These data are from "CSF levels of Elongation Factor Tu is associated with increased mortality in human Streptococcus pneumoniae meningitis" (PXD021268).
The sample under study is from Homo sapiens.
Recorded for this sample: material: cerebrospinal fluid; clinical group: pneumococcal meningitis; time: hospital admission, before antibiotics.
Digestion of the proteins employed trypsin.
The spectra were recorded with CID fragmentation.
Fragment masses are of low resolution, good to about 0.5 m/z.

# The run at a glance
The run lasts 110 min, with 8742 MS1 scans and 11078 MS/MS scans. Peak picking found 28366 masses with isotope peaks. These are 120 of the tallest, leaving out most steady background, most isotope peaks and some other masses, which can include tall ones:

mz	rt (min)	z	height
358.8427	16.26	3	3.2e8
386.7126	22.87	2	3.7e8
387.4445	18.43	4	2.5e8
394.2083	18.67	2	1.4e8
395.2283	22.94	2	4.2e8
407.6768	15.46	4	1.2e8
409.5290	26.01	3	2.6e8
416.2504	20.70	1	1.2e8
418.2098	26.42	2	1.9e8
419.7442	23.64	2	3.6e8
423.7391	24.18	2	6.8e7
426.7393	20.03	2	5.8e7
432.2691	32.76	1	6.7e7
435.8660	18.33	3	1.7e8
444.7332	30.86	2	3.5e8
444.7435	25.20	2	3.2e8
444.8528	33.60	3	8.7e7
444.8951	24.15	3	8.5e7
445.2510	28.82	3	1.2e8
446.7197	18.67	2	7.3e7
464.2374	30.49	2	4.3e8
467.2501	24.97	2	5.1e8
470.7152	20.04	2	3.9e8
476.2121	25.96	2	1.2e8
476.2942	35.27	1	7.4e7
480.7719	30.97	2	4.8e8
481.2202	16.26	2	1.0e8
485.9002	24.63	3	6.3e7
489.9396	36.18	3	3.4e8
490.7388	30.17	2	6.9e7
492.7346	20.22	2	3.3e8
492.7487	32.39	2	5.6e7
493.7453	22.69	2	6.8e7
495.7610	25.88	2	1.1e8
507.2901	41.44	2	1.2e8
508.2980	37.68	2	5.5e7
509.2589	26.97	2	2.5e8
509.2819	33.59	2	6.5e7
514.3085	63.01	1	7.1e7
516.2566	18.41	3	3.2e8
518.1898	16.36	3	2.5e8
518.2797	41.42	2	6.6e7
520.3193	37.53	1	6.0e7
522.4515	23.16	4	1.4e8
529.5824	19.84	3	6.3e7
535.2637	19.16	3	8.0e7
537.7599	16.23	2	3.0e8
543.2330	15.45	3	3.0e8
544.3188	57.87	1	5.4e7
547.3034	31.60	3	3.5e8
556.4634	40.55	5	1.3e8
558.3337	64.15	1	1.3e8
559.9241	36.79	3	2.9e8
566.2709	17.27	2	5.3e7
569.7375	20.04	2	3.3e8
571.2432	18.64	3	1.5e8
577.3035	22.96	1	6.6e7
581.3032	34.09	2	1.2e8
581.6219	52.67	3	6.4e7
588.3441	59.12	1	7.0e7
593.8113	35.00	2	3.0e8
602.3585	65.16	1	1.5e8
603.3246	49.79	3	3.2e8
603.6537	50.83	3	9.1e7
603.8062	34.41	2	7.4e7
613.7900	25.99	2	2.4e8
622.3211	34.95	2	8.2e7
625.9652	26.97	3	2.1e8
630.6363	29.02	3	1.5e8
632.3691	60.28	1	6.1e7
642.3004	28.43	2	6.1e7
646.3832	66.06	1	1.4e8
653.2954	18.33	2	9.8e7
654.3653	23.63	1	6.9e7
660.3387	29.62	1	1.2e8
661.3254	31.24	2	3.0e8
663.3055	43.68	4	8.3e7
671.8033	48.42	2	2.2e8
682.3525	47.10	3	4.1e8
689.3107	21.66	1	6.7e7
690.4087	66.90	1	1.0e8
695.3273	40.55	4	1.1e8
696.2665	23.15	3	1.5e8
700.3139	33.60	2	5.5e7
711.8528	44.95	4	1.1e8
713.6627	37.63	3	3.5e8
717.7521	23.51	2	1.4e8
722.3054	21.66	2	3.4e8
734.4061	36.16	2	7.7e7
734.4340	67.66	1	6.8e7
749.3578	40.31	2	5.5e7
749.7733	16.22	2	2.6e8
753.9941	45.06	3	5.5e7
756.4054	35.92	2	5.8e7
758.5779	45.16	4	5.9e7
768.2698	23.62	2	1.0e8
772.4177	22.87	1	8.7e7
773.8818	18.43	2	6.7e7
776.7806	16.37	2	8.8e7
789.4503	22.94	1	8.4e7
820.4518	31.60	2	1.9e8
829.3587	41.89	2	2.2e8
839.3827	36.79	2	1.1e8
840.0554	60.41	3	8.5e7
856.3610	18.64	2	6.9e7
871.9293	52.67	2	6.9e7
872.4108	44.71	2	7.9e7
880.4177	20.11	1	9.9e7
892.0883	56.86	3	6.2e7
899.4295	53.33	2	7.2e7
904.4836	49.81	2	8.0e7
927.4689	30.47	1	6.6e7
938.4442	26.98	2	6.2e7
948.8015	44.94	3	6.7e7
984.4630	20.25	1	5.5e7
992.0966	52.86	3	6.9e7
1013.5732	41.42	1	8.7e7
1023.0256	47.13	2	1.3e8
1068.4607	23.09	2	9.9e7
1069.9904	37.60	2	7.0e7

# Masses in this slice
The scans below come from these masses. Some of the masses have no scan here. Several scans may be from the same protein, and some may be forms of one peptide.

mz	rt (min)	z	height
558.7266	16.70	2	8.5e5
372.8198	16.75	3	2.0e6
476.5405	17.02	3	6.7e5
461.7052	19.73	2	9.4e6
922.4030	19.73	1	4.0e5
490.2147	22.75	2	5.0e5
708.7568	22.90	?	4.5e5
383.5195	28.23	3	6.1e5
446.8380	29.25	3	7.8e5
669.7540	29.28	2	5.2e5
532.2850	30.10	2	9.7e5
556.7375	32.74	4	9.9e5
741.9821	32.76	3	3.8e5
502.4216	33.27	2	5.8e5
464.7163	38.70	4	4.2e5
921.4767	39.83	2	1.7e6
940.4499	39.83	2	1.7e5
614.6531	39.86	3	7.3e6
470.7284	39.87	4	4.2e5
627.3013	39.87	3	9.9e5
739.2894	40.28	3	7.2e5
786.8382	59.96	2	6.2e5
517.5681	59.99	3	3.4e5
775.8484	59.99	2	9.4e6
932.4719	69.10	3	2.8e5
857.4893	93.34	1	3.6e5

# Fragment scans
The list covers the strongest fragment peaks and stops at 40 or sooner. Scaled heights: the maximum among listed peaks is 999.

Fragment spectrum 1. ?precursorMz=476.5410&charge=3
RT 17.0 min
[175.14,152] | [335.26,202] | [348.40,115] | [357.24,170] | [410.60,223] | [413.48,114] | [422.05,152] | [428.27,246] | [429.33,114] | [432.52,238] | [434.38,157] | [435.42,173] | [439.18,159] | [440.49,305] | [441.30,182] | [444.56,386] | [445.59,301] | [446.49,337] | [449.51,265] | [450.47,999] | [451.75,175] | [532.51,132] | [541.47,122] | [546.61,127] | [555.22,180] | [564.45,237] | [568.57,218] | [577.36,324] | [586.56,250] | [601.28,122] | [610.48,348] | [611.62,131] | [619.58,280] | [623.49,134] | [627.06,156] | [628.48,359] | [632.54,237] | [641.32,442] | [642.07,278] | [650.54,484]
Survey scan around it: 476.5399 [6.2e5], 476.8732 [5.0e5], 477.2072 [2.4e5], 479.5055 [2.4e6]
Annotated peaks: 650.54 y11(2+), 586.56 y10(2+) or b5, 357.24 y6(2+), 422.05 y7(2+), 175.14 y1, 541.47 b9(2+)
Best match: KQELSEAEQATR with a calcium ion in place of two protons (+37.947 Da); the site is not settled (90%)
Source protein: Complement C3 (C3, P01024)

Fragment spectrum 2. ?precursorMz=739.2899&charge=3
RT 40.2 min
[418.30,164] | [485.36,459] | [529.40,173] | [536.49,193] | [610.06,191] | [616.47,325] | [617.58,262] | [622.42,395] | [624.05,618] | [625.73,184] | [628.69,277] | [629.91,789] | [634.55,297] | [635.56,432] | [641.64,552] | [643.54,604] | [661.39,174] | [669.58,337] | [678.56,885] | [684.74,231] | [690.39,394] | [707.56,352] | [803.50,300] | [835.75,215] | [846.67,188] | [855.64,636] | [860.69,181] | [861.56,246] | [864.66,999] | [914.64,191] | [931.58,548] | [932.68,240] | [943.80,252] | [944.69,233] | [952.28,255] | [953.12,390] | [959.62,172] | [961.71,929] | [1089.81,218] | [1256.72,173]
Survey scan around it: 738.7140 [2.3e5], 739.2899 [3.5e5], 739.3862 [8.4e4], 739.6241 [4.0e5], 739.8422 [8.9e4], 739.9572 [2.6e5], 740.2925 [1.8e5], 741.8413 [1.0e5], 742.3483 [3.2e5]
Annotated peaks: nothing assigned
Best match: unassigned

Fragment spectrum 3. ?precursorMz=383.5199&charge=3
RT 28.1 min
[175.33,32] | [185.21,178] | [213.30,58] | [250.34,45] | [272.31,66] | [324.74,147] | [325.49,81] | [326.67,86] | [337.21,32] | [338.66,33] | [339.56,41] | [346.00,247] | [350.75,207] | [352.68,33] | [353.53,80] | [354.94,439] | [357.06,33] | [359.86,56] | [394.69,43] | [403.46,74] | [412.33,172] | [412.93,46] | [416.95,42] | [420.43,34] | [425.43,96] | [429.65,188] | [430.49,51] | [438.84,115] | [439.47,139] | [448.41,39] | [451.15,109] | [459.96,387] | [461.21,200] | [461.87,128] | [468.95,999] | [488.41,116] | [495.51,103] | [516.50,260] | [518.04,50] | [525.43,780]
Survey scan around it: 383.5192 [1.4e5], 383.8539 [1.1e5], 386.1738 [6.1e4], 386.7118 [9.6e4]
Annotated peaks: 468.95 y8(2+), 525.43 y9(2+), 459.96 y8-H2O(2+), 185.21 a2, 412.33 y7(2+), 439.47 b8(2+), 272.31 y2, 213.30 b2, 175.33 y1
Best match: VLLDGVQNPR with a calcium ion in place of two protons (+37.947 Da); the site is not settled (80%)
Source protein: Complement C3 (C3, P01024), if the peptide is right

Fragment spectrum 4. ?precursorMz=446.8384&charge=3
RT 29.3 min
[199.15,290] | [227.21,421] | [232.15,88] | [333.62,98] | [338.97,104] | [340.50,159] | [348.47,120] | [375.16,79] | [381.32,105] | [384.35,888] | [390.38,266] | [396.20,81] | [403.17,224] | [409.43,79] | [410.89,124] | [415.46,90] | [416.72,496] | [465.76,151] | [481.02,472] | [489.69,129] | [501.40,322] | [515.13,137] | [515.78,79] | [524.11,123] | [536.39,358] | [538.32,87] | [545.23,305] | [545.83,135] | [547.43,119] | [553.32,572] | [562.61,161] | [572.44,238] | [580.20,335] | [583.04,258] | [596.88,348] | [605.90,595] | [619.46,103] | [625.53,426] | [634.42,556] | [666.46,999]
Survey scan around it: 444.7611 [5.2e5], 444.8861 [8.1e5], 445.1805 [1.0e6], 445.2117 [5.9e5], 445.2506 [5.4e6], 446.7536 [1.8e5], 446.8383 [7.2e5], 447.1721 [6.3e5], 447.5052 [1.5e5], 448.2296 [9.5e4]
Annotated peaks: 384.35 b7(2+), 553.32 b5, 634.42 y10(2+), 596.88 b10(2+), 572.44 y4, 465.76 b8(2+), 515.13 b9(2+), 232.15 b2, 375.16 b7-H2O(2+), 409.43 y3
Best match: AC(cam)EPGVDYVYK plus a calcium ion in place of two protons (+37.947 Da), site not determined (90%)
Source protein: Complement C3 (C3, P01024)

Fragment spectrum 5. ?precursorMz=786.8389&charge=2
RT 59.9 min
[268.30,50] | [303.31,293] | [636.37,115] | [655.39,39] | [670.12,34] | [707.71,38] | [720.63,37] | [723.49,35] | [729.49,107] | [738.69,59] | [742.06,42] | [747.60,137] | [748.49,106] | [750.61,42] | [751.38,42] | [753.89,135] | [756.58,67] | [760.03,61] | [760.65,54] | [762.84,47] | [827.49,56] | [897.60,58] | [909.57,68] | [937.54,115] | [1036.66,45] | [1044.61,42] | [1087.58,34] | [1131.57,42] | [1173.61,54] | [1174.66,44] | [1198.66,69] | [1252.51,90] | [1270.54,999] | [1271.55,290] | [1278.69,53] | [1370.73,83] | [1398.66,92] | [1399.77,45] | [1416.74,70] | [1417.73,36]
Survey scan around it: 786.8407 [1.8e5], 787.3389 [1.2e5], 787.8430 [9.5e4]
Annotated peaks: 1270.54 b11, 303.31 y3, 1271.55 b11 M+1, 636.37 y6, 937.54 b8, 729.49 b6, 1398.66 b13, 1252.51 b11-H2O, 1370.73 a13, 909.57 a8, 827.49 y8-NH3, 1173.61 y11-H2O, 1399.77 b13 M+1, 670.12 y12(2+), 1087.58 y10-NH3
Best match: SFFSFLGEAFDGAR + a sodium ion in place of a proton (+21.982 Da) (site open) (40%)
Source protein: Serum amyloid A-1 protein (SAA1, P0DJI8) (or a close relative), if the peptide is right

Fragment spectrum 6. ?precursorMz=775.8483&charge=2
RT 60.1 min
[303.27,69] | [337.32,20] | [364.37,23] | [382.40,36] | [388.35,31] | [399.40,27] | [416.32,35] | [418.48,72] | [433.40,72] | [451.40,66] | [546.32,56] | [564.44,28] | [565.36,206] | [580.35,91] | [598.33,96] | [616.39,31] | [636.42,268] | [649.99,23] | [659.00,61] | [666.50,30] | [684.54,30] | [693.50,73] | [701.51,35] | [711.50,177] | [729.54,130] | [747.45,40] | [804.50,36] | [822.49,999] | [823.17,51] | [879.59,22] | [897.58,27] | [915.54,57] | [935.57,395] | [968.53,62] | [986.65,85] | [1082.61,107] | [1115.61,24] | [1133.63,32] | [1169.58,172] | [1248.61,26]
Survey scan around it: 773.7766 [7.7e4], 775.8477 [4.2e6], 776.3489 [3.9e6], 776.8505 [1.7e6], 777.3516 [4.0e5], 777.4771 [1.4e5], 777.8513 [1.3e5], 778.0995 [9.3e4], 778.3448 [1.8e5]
Annotated peaks: 822.49 y8, 935.57 y9, 636.42 y6, 565.36 y5, 711.50 b6-H2O, 1169.58 y11, 729.54 b6, 1082.61 y10, 598.33 b5-H2O, 986.65 b9, 303.27 y3, 451.40 b4-H2O, 968.53 b9-H2O, 659.00 y12(2+), 915.54 b8, 747.45 y7-H2O, 804.50 y8-H2O, 382.40 b3, 701.51 a6, 1133.63 b10, 616.39 b5, 897.58 b8-H2O, 1248.61 b11, 1115.61 b10-H2O, 364.37 b3-H2O
Best match: SFFSFLGEAFDGAR (99%)
Source protein: Serum amyloid A-1 protein (SAA1, P0DJI8) (or a close relative)

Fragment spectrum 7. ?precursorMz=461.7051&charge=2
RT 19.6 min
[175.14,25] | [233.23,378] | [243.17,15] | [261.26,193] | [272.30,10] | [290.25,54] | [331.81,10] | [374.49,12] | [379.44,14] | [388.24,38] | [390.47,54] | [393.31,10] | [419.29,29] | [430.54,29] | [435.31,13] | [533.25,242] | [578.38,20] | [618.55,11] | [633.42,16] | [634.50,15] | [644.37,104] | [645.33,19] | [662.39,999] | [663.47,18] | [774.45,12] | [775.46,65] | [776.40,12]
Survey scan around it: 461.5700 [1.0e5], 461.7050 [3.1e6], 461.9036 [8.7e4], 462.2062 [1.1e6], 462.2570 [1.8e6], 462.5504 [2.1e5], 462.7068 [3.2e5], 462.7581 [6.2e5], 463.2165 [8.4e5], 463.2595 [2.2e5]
Annotated peaks: 662.39 y5, 233.23 a2, 533.25 y4, 261.26 b2, 644.37 y5-H2O, 775.46 y6, 290.25 y2, 390.47 b3, 388.24 y6(2+), 419.29 y3, 175.14 y1, 663.47 y5 M+1, 633.42 b5, 776.40 y6 M+1
Best match: FLENEDR (99%)
Source protein: Alpha-1-antitrypsin (SERPINA1, P01009)

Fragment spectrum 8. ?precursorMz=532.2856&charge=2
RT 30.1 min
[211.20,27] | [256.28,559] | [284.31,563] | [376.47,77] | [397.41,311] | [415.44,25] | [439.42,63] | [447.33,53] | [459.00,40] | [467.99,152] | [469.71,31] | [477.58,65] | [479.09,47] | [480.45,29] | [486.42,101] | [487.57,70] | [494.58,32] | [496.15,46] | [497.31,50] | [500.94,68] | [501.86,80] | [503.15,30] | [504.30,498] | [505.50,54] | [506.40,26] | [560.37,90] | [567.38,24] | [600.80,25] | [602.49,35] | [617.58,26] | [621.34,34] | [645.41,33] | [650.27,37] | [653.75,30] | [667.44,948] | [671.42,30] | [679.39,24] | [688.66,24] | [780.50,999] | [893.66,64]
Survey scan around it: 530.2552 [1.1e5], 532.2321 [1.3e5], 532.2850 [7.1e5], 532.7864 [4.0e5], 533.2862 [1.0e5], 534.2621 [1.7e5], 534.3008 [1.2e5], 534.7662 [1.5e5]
Annotated peaks: 780.50 y7, 667.44 y6, 284.31 b2, 256.28 a2, 504.30 y5, 397.41 b3, 486.42 y5-H2O, 560.37 b4, 893.66 y8, 617.58 b5
Best match: (cam)-LLIYGASNR (85%)

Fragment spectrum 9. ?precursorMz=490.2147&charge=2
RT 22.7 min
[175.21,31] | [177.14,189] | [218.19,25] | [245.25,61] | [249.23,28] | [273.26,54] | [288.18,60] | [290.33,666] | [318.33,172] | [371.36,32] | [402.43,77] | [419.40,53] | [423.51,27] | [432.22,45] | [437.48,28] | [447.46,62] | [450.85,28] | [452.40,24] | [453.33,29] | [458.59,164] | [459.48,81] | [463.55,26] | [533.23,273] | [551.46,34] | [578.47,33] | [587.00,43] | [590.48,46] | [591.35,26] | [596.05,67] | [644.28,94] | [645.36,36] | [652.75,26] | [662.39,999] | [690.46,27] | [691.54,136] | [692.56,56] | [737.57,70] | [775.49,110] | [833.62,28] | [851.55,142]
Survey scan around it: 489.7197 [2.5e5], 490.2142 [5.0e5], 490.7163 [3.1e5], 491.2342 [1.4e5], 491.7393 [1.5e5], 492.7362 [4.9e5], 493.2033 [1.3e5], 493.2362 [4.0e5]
Compared with scan 7, the neutral mass is about 57.02 Da heavier. The peaks in common include that scan's y1, y4, y5 and y6. Shifted by that mass: that scan's b2 to 318.33, b3 to 447.46, b5 to 690.46.
Annotated peaks: 662.39 y5, 290.33 y2 or a2, 533.23 y4, 177.14 a1, 318.33 b2, 775.49 y6, 644.28 y5-H2O, 402.43 y3-NH3, 447.46 b3, 273.26 y2-NH3, 175.21 y1, 690.46 b5
Best match: (cam)-FLENEDR (85%)
Source protein: Alpha-1-antitrypsin (SERPINA1, P01009)

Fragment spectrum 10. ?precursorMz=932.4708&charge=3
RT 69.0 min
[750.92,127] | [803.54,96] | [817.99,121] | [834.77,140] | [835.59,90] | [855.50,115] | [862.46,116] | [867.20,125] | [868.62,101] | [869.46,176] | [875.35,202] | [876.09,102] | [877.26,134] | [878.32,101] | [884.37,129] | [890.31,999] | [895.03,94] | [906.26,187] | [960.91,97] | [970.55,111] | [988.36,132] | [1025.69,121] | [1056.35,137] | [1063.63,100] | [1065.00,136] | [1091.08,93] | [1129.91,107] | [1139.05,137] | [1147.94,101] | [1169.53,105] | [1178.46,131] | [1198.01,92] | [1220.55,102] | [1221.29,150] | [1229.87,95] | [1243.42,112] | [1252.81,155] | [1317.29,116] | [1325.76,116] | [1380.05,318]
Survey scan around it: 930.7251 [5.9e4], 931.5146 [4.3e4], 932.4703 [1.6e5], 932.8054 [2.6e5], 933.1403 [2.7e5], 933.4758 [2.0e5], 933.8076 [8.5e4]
Annotated peaks: nothing assigned
Best match: no reliable match

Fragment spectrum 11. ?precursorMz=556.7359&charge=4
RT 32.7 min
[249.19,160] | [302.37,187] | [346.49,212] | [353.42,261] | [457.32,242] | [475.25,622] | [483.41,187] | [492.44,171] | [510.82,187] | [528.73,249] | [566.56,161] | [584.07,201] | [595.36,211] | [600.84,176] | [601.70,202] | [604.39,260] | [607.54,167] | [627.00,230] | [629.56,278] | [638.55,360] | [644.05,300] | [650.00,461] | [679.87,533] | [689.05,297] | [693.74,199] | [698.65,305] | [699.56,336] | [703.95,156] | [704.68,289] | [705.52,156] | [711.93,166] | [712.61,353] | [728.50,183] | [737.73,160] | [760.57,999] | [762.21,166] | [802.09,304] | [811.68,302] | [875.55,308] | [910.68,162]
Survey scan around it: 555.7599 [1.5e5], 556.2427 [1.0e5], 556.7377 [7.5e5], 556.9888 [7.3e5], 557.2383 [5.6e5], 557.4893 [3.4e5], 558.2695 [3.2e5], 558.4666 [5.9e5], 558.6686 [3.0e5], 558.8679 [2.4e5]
Annotated peaks: 760.57 b13(2+), 475.25 y4, 650.00 y17(3+), 638.55 y11(2+), 875.55 b15(2+), 802.09 b14-H2O(2+), 689.05 y12(2+), 704.68 y18(3+), 353.42 y6(2+), 604.39 y5, 457.32 y4-H2O, 346.49 y3, 249.19 a2
Best match: LYHSEAFTVNFGDTEEAKK plus a calcium ion in place of two protons (+37.947 Da), site not determined (90%)
Source protein: Alpha-1-antitrypsin (SERPINA1, P01009)

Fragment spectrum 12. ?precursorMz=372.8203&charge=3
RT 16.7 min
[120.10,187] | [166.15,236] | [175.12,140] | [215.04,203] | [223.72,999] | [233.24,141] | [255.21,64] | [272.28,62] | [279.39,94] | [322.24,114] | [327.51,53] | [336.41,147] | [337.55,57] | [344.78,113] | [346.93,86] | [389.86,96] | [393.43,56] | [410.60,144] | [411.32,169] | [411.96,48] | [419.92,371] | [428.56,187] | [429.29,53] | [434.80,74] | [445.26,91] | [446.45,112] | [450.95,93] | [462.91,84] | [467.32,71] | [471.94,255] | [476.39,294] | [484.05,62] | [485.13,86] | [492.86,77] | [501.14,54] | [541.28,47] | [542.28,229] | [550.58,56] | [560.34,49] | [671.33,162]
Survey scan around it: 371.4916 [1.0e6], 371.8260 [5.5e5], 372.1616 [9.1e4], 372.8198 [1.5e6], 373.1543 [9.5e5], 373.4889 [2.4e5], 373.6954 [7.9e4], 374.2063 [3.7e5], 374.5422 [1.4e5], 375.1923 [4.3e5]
Annotated peaks: 223.72 y3(2+), 419.92 y6-H2O(2+), 476.39 y7-H2O(2+), 471.94 b7(2+), 166.15 y2(2+), 542.28 b4, 120.10 Imm-F, 671.33 b5, 336.41 b5(2+) or y5-H2O(2+), 233.24 a2, 175.12 y1, 446.45 y3, 279.39 y4-H2O(2+), 462.91 b7-H2O(2+)
Best match: FLENEDRR and a calcium ion in place of two protons (+37.947 Da), position not fixed by the fragments (90%)
Source protein: Alpha-1-antitrypsin (SERPINA1, P01009)

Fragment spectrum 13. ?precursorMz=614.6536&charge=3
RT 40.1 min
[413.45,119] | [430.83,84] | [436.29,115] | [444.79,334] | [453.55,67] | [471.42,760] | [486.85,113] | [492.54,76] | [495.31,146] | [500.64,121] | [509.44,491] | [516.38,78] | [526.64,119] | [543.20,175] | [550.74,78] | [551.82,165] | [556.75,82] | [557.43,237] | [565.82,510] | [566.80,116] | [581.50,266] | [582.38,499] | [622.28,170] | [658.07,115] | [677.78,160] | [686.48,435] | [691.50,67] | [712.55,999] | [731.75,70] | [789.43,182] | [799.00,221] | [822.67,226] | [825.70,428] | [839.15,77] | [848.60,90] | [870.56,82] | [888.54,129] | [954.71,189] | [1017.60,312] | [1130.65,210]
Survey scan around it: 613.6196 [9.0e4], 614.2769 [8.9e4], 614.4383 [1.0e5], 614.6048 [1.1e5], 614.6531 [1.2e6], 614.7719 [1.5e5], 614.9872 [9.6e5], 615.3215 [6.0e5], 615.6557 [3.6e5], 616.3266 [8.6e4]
Annotated peaks: 712.55 y7, 471.42 y5, 565.82 b9(2+), 509.44 b8(2+), 686.48 b11(2+), 825.70 y8, 444.79 b7(2+), 1017.60 b8, 581.50 y6-H2O, 799.00 b14(2+), 1130.65 b9, 954.71 y9, 789.43 b6, 622.28 b10(2+), 888.54 b7, 413.45 y8(2+), 658.07 y12(2+), 848.60 b15(2+), 870.56 b7-H2O
Best match: VHQYFNVELIQPGAVK (99%)
Source protein: Complement C3 (C3, P01024)

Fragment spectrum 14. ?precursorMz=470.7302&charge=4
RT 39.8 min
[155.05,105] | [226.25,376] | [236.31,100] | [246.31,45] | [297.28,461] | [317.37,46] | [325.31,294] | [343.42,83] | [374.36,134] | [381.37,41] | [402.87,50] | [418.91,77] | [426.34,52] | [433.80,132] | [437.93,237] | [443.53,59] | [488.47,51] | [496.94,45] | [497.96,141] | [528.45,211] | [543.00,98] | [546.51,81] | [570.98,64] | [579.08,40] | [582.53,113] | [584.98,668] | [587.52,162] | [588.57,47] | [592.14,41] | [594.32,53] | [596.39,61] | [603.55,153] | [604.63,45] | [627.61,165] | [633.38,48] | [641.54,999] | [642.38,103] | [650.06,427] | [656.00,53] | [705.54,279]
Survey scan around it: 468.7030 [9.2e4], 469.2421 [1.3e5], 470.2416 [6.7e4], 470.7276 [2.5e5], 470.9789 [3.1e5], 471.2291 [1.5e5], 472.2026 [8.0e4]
Relative to scan 13, the neutral mass is about 37.95 Da heavier. Moved by the same mass, divided by the ion's charge: scan 13's b9(2+) to 584.98, b10(2+) to 641.54, b11(2+) to 705.54.
Annotated peaks: 641.54 b10(2+), 584.98 b9(2+), 705.54 b11(2+), 528.45 b8(2+) or b4, 603.55 y11(2+), 374.36 y4, 236.31 y5(2+), 546.51 y10(2+), 317.37 y3, 496.94 y9(2+), 246.31 y2
Best match: VHQYFNVELIQPGAVK + a potassium ion in place of a proton (+37.956 Da) (site open) (90%)
Source protein: Complement C3 (C3, P01024)

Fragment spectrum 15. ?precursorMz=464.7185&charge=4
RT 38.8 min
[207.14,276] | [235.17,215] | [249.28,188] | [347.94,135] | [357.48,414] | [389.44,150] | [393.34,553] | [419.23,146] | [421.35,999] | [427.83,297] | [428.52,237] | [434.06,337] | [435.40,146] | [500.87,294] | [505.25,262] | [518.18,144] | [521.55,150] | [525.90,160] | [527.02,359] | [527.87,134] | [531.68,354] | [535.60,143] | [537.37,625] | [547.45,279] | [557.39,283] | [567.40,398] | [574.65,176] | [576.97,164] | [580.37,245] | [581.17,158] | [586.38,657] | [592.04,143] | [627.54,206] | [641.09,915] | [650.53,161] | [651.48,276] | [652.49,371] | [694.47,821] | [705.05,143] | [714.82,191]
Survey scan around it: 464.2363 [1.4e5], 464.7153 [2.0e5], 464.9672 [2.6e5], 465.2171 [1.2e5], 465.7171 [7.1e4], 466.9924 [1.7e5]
Annotated peaks: 641.09 y12(2+), 357.48 y3, 557.39 y5, 505.25 b5, 428.52 y4, 714.82 b14(2+), 576.97 b12-H2O(2+), 650.53 b13(2+), 705.05 y14(2+), 535.60 b11(2+)
Best match: VFSNGADLSGVTEEAPLK plus a sodium ion in place of a proton (+21.982 Da), site not determined (40%)
Source protein: Alpha-1-antitrypsin (SERPINA1, P01009), if the peptide is right

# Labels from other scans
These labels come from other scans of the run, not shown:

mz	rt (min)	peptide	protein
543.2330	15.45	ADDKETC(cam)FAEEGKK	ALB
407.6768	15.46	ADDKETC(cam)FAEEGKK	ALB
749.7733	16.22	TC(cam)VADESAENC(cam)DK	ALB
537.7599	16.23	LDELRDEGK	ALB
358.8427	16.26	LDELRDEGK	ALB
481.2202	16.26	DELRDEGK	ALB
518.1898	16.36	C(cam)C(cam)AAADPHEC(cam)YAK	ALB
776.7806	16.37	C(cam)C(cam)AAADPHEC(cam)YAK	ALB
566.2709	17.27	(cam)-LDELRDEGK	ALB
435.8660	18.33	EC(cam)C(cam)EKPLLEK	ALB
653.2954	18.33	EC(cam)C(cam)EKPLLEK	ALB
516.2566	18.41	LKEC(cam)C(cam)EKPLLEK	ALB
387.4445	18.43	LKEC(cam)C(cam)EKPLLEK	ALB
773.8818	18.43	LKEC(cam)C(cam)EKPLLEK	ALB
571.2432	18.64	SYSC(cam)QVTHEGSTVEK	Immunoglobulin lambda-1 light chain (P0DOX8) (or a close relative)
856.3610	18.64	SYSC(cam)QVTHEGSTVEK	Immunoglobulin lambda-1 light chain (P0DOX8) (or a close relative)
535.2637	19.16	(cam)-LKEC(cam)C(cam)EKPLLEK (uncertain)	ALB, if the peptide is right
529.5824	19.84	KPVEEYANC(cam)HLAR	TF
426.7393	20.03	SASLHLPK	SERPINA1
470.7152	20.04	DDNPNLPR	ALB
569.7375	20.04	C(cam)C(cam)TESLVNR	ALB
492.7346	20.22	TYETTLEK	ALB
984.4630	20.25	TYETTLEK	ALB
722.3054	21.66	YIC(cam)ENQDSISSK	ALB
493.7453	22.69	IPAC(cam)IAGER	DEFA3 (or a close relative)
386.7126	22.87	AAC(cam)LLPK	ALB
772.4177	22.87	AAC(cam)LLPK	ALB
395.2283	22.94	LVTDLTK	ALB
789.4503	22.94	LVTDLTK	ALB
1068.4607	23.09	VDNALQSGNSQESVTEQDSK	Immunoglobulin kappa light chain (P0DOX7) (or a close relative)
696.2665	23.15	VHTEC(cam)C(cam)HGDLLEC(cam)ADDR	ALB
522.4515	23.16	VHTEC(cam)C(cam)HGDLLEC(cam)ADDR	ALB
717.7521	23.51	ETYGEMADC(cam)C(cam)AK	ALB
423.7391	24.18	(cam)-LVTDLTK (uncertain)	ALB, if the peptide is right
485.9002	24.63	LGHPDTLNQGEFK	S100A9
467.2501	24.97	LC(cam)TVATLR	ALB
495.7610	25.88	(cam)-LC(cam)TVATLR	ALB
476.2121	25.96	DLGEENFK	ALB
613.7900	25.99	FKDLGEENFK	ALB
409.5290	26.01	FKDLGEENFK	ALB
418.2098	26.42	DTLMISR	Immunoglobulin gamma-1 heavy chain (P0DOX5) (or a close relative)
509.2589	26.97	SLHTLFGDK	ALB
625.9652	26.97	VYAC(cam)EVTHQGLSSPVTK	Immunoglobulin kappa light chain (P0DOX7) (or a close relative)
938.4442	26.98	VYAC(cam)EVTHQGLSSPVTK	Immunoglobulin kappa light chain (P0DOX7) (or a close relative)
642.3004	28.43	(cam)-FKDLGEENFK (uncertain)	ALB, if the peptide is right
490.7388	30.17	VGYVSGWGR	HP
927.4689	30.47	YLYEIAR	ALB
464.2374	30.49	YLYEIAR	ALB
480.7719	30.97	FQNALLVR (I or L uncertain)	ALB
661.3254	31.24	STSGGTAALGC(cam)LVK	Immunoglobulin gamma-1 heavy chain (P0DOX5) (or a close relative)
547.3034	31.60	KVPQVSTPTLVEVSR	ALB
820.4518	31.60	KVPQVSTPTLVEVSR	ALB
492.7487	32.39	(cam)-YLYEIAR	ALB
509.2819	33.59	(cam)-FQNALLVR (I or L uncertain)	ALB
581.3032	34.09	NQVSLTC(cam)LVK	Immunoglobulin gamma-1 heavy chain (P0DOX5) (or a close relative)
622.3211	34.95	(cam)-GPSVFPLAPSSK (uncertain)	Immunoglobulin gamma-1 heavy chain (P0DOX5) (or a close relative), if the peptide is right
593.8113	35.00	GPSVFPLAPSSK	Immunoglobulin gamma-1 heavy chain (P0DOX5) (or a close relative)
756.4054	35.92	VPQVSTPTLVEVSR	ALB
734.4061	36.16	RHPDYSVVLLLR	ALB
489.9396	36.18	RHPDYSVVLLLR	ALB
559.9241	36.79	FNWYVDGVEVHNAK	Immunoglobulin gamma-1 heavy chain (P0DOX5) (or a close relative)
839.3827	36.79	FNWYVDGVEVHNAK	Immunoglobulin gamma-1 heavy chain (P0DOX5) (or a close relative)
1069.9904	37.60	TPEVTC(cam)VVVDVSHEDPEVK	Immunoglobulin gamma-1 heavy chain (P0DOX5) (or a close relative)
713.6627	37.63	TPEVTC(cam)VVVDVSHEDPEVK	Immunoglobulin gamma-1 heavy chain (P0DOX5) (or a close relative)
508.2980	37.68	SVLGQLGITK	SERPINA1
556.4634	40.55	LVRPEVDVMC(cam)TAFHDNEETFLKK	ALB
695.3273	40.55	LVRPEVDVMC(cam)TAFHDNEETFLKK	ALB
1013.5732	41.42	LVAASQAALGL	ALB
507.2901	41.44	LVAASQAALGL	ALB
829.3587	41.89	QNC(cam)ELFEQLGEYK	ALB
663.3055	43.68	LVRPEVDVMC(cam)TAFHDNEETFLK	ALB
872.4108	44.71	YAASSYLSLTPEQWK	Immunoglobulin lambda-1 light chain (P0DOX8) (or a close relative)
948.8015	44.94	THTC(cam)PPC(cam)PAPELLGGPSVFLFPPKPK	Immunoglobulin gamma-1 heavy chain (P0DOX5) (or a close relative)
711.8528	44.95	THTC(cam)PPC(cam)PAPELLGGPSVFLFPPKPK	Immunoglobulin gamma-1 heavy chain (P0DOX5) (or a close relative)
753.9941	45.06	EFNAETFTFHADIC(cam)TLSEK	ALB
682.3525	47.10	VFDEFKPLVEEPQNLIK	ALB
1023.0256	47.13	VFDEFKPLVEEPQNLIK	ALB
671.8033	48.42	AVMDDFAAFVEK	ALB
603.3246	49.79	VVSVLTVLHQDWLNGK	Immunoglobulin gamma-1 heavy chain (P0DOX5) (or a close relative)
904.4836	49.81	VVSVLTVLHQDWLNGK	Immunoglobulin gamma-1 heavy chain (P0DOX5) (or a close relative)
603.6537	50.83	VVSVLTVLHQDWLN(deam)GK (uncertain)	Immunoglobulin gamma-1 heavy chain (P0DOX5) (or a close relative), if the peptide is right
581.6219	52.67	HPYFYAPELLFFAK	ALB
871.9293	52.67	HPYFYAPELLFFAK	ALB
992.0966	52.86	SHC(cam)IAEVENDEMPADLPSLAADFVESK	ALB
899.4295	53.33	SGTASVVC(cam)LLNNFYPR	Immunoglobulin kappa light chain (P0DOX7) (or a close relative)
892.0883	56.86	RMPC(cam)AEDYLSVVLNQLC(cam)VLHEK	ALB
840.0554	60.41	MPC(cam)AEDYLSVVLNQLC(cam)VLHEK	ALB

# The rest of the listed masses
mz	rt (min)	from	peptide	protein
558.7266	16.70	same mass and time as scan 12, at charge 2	FLENEDRR and a calcium ion in place of two protons (+37.947 Da), position not fixed by the fragments	SERPINA1
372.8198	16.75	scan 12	FLENEDRR with a calcium ion in place of two protons (+37.947 Da) (unlocalised)	SERPINA1
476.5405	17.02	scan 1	KQELSEAEQATR and a calcium ion in place of two protons (+37.947 Da), position not fixed by the fragments	C3
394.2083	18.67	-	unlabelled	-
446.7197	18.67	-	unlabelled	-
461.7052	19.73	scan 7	FLENEDR	SERPINA1
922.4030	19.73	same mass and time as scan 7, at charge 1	FLENEDR	SERPINA1
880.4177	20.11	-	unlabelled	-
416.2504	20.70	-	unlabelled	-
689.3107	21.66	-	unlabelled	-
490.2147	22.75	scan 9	(cam)-FLENEDR	SERPINA1
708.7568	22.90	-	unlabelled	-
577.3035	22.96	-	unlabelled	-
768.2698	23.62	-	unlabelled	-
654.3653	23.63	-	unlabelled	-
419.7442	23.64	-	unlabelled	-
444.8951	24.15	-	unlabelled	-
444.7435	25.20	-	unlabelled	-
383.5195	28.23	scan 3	VLLDGVQNPR, carrying a calcium ion in place of two protons (+37.947 Da) at an undetermined site (uncertain)	C3, if the peptide is right
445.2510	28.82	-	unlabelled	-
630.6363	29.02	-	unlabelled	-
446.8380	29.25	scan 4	AC(cam)EPGVDYVYK + a calcium ion in place of two protons (+37.947 Da) (site open)	C3
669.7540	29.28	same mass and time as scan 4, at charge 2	AC(cam)EPGVDYVYK and a calcium ion in place of two protons (+37.947 Da), position not fixed by the fragments	C3
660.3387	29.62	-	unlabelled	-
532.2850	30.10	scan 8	(cam)-LLIYGASNR	-
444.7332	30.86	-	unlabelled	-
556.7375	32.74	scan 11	LYHSEAFTVNFGDTEEAKK and a calcium ion in place of two protons (+37.947 Da), position not fixed by the fragments	SERPINA1
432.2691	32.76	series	likely a PEG-type polymer or detergent, one of a series with steps of C2H4O	-
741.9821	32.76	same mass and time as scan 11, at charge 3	LYHSEAFTVNFGDTEEAKK + a calcium ion in place of two protons (+37.947 Da) (site open)	SERPINA1
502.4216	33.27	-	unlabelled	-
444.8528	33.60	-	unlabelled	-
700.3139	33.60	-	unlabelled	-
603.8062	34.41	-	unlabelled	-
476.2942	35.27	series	likely a PEG-type polymer or detergent, one of a series with steps of C2H4O	-
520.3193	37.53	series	likely a PEG-type polymer or detergent, one of a series with steps of C2H4O	-
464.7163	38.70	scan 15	VFSNGADLSGVTEEAPLK with a sodium ion in place of a proton (+21.982 Da); the site is not settled (only a guess)	SERPINA1, if the peptide is right
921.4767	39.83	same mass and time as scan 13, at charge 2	VHQYFNVELIQPGAVK	C3
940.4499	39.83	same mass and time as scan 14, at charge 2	VHQYFNVELIQPGAVK and a potassium ion in place of a proton (+37.956 Da), position not fixed by the fragments	C3
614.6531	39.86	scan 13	VHQYFNVELIQPGAVK	C3
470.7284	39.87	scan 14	VHQYFNVELIQPGAVK and a potassium ion in place of a proton (+37.956 Da), position not fixed by the fragments	C3
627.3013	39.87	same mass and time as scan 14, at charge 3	VHQYFNVELIQPGAVK + a potassium ion in place of a proton (+37.956 Da) (site open)	C3
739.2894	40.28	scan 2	unlabelled	-
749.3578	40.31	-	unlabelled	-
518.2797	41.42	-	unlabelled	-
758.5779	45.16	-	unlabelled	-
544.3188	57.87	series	likely a PEG-type polymer or detergent, one of a series with steps of C2H4O	-
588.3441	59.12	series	likely a PEG-type polymer or detergent, one of a series with steps of C2H4O	-
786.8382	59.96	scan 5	SFFSFLGEAFDGAR with a sodium ion in place of a proton (+21.982 Da) (unlocalised) (only a guess)	SAA1 (or a close relative), if the peptide is right
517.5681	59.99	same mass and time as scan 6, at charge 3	SFFSFLGEAFDGAR	SAA1 (or a close relative)
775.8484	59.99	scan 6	SFFSFLGEAFDGAR	SAA1 (or a close relative)
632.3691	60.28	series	likely a PEG-type polymer or detergent, one of a series with steps of C2H4O	-
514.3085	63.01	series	likely a PEG-type polymer or detergent, one of a series with steps of C2H4O	-
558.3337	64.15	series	likely a PEG-type polymer or detergent, one of a series with steps of C2H4O	-
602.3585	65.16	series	likely a PEG-type polymer or detergent, one of a series with steps of C2H4O	-
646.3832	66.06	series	likely a PEG-type polymer or detergent, one of a series with steps of C2H4O	-
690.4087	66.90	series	likely a PEG-type polymer or detergent, one of a series with steps of C2H4O	-
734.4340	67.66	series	likely a PEG-type polymer or detergent, one of a series with steps of C2H4O	-
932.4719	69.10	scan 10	unlabelled	-
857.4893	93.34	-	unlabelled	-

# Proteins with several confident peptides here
- Scans 1, 4, 13 and 14: 3 peptides of Complement C3 (C3, P01024). These scans cover residues 428-439, 1463-1478 and 1536-1546 of its 1663 residues. Scan 3 may belong here too.
- Scans 7, 9, 11 and 12: 3 peptides of Alpha-1-antitrypsin (SERPINA1, P01009). These scans cover residues 161-179 and 299-306 of its 418 residues. Scan 15 may belong here too.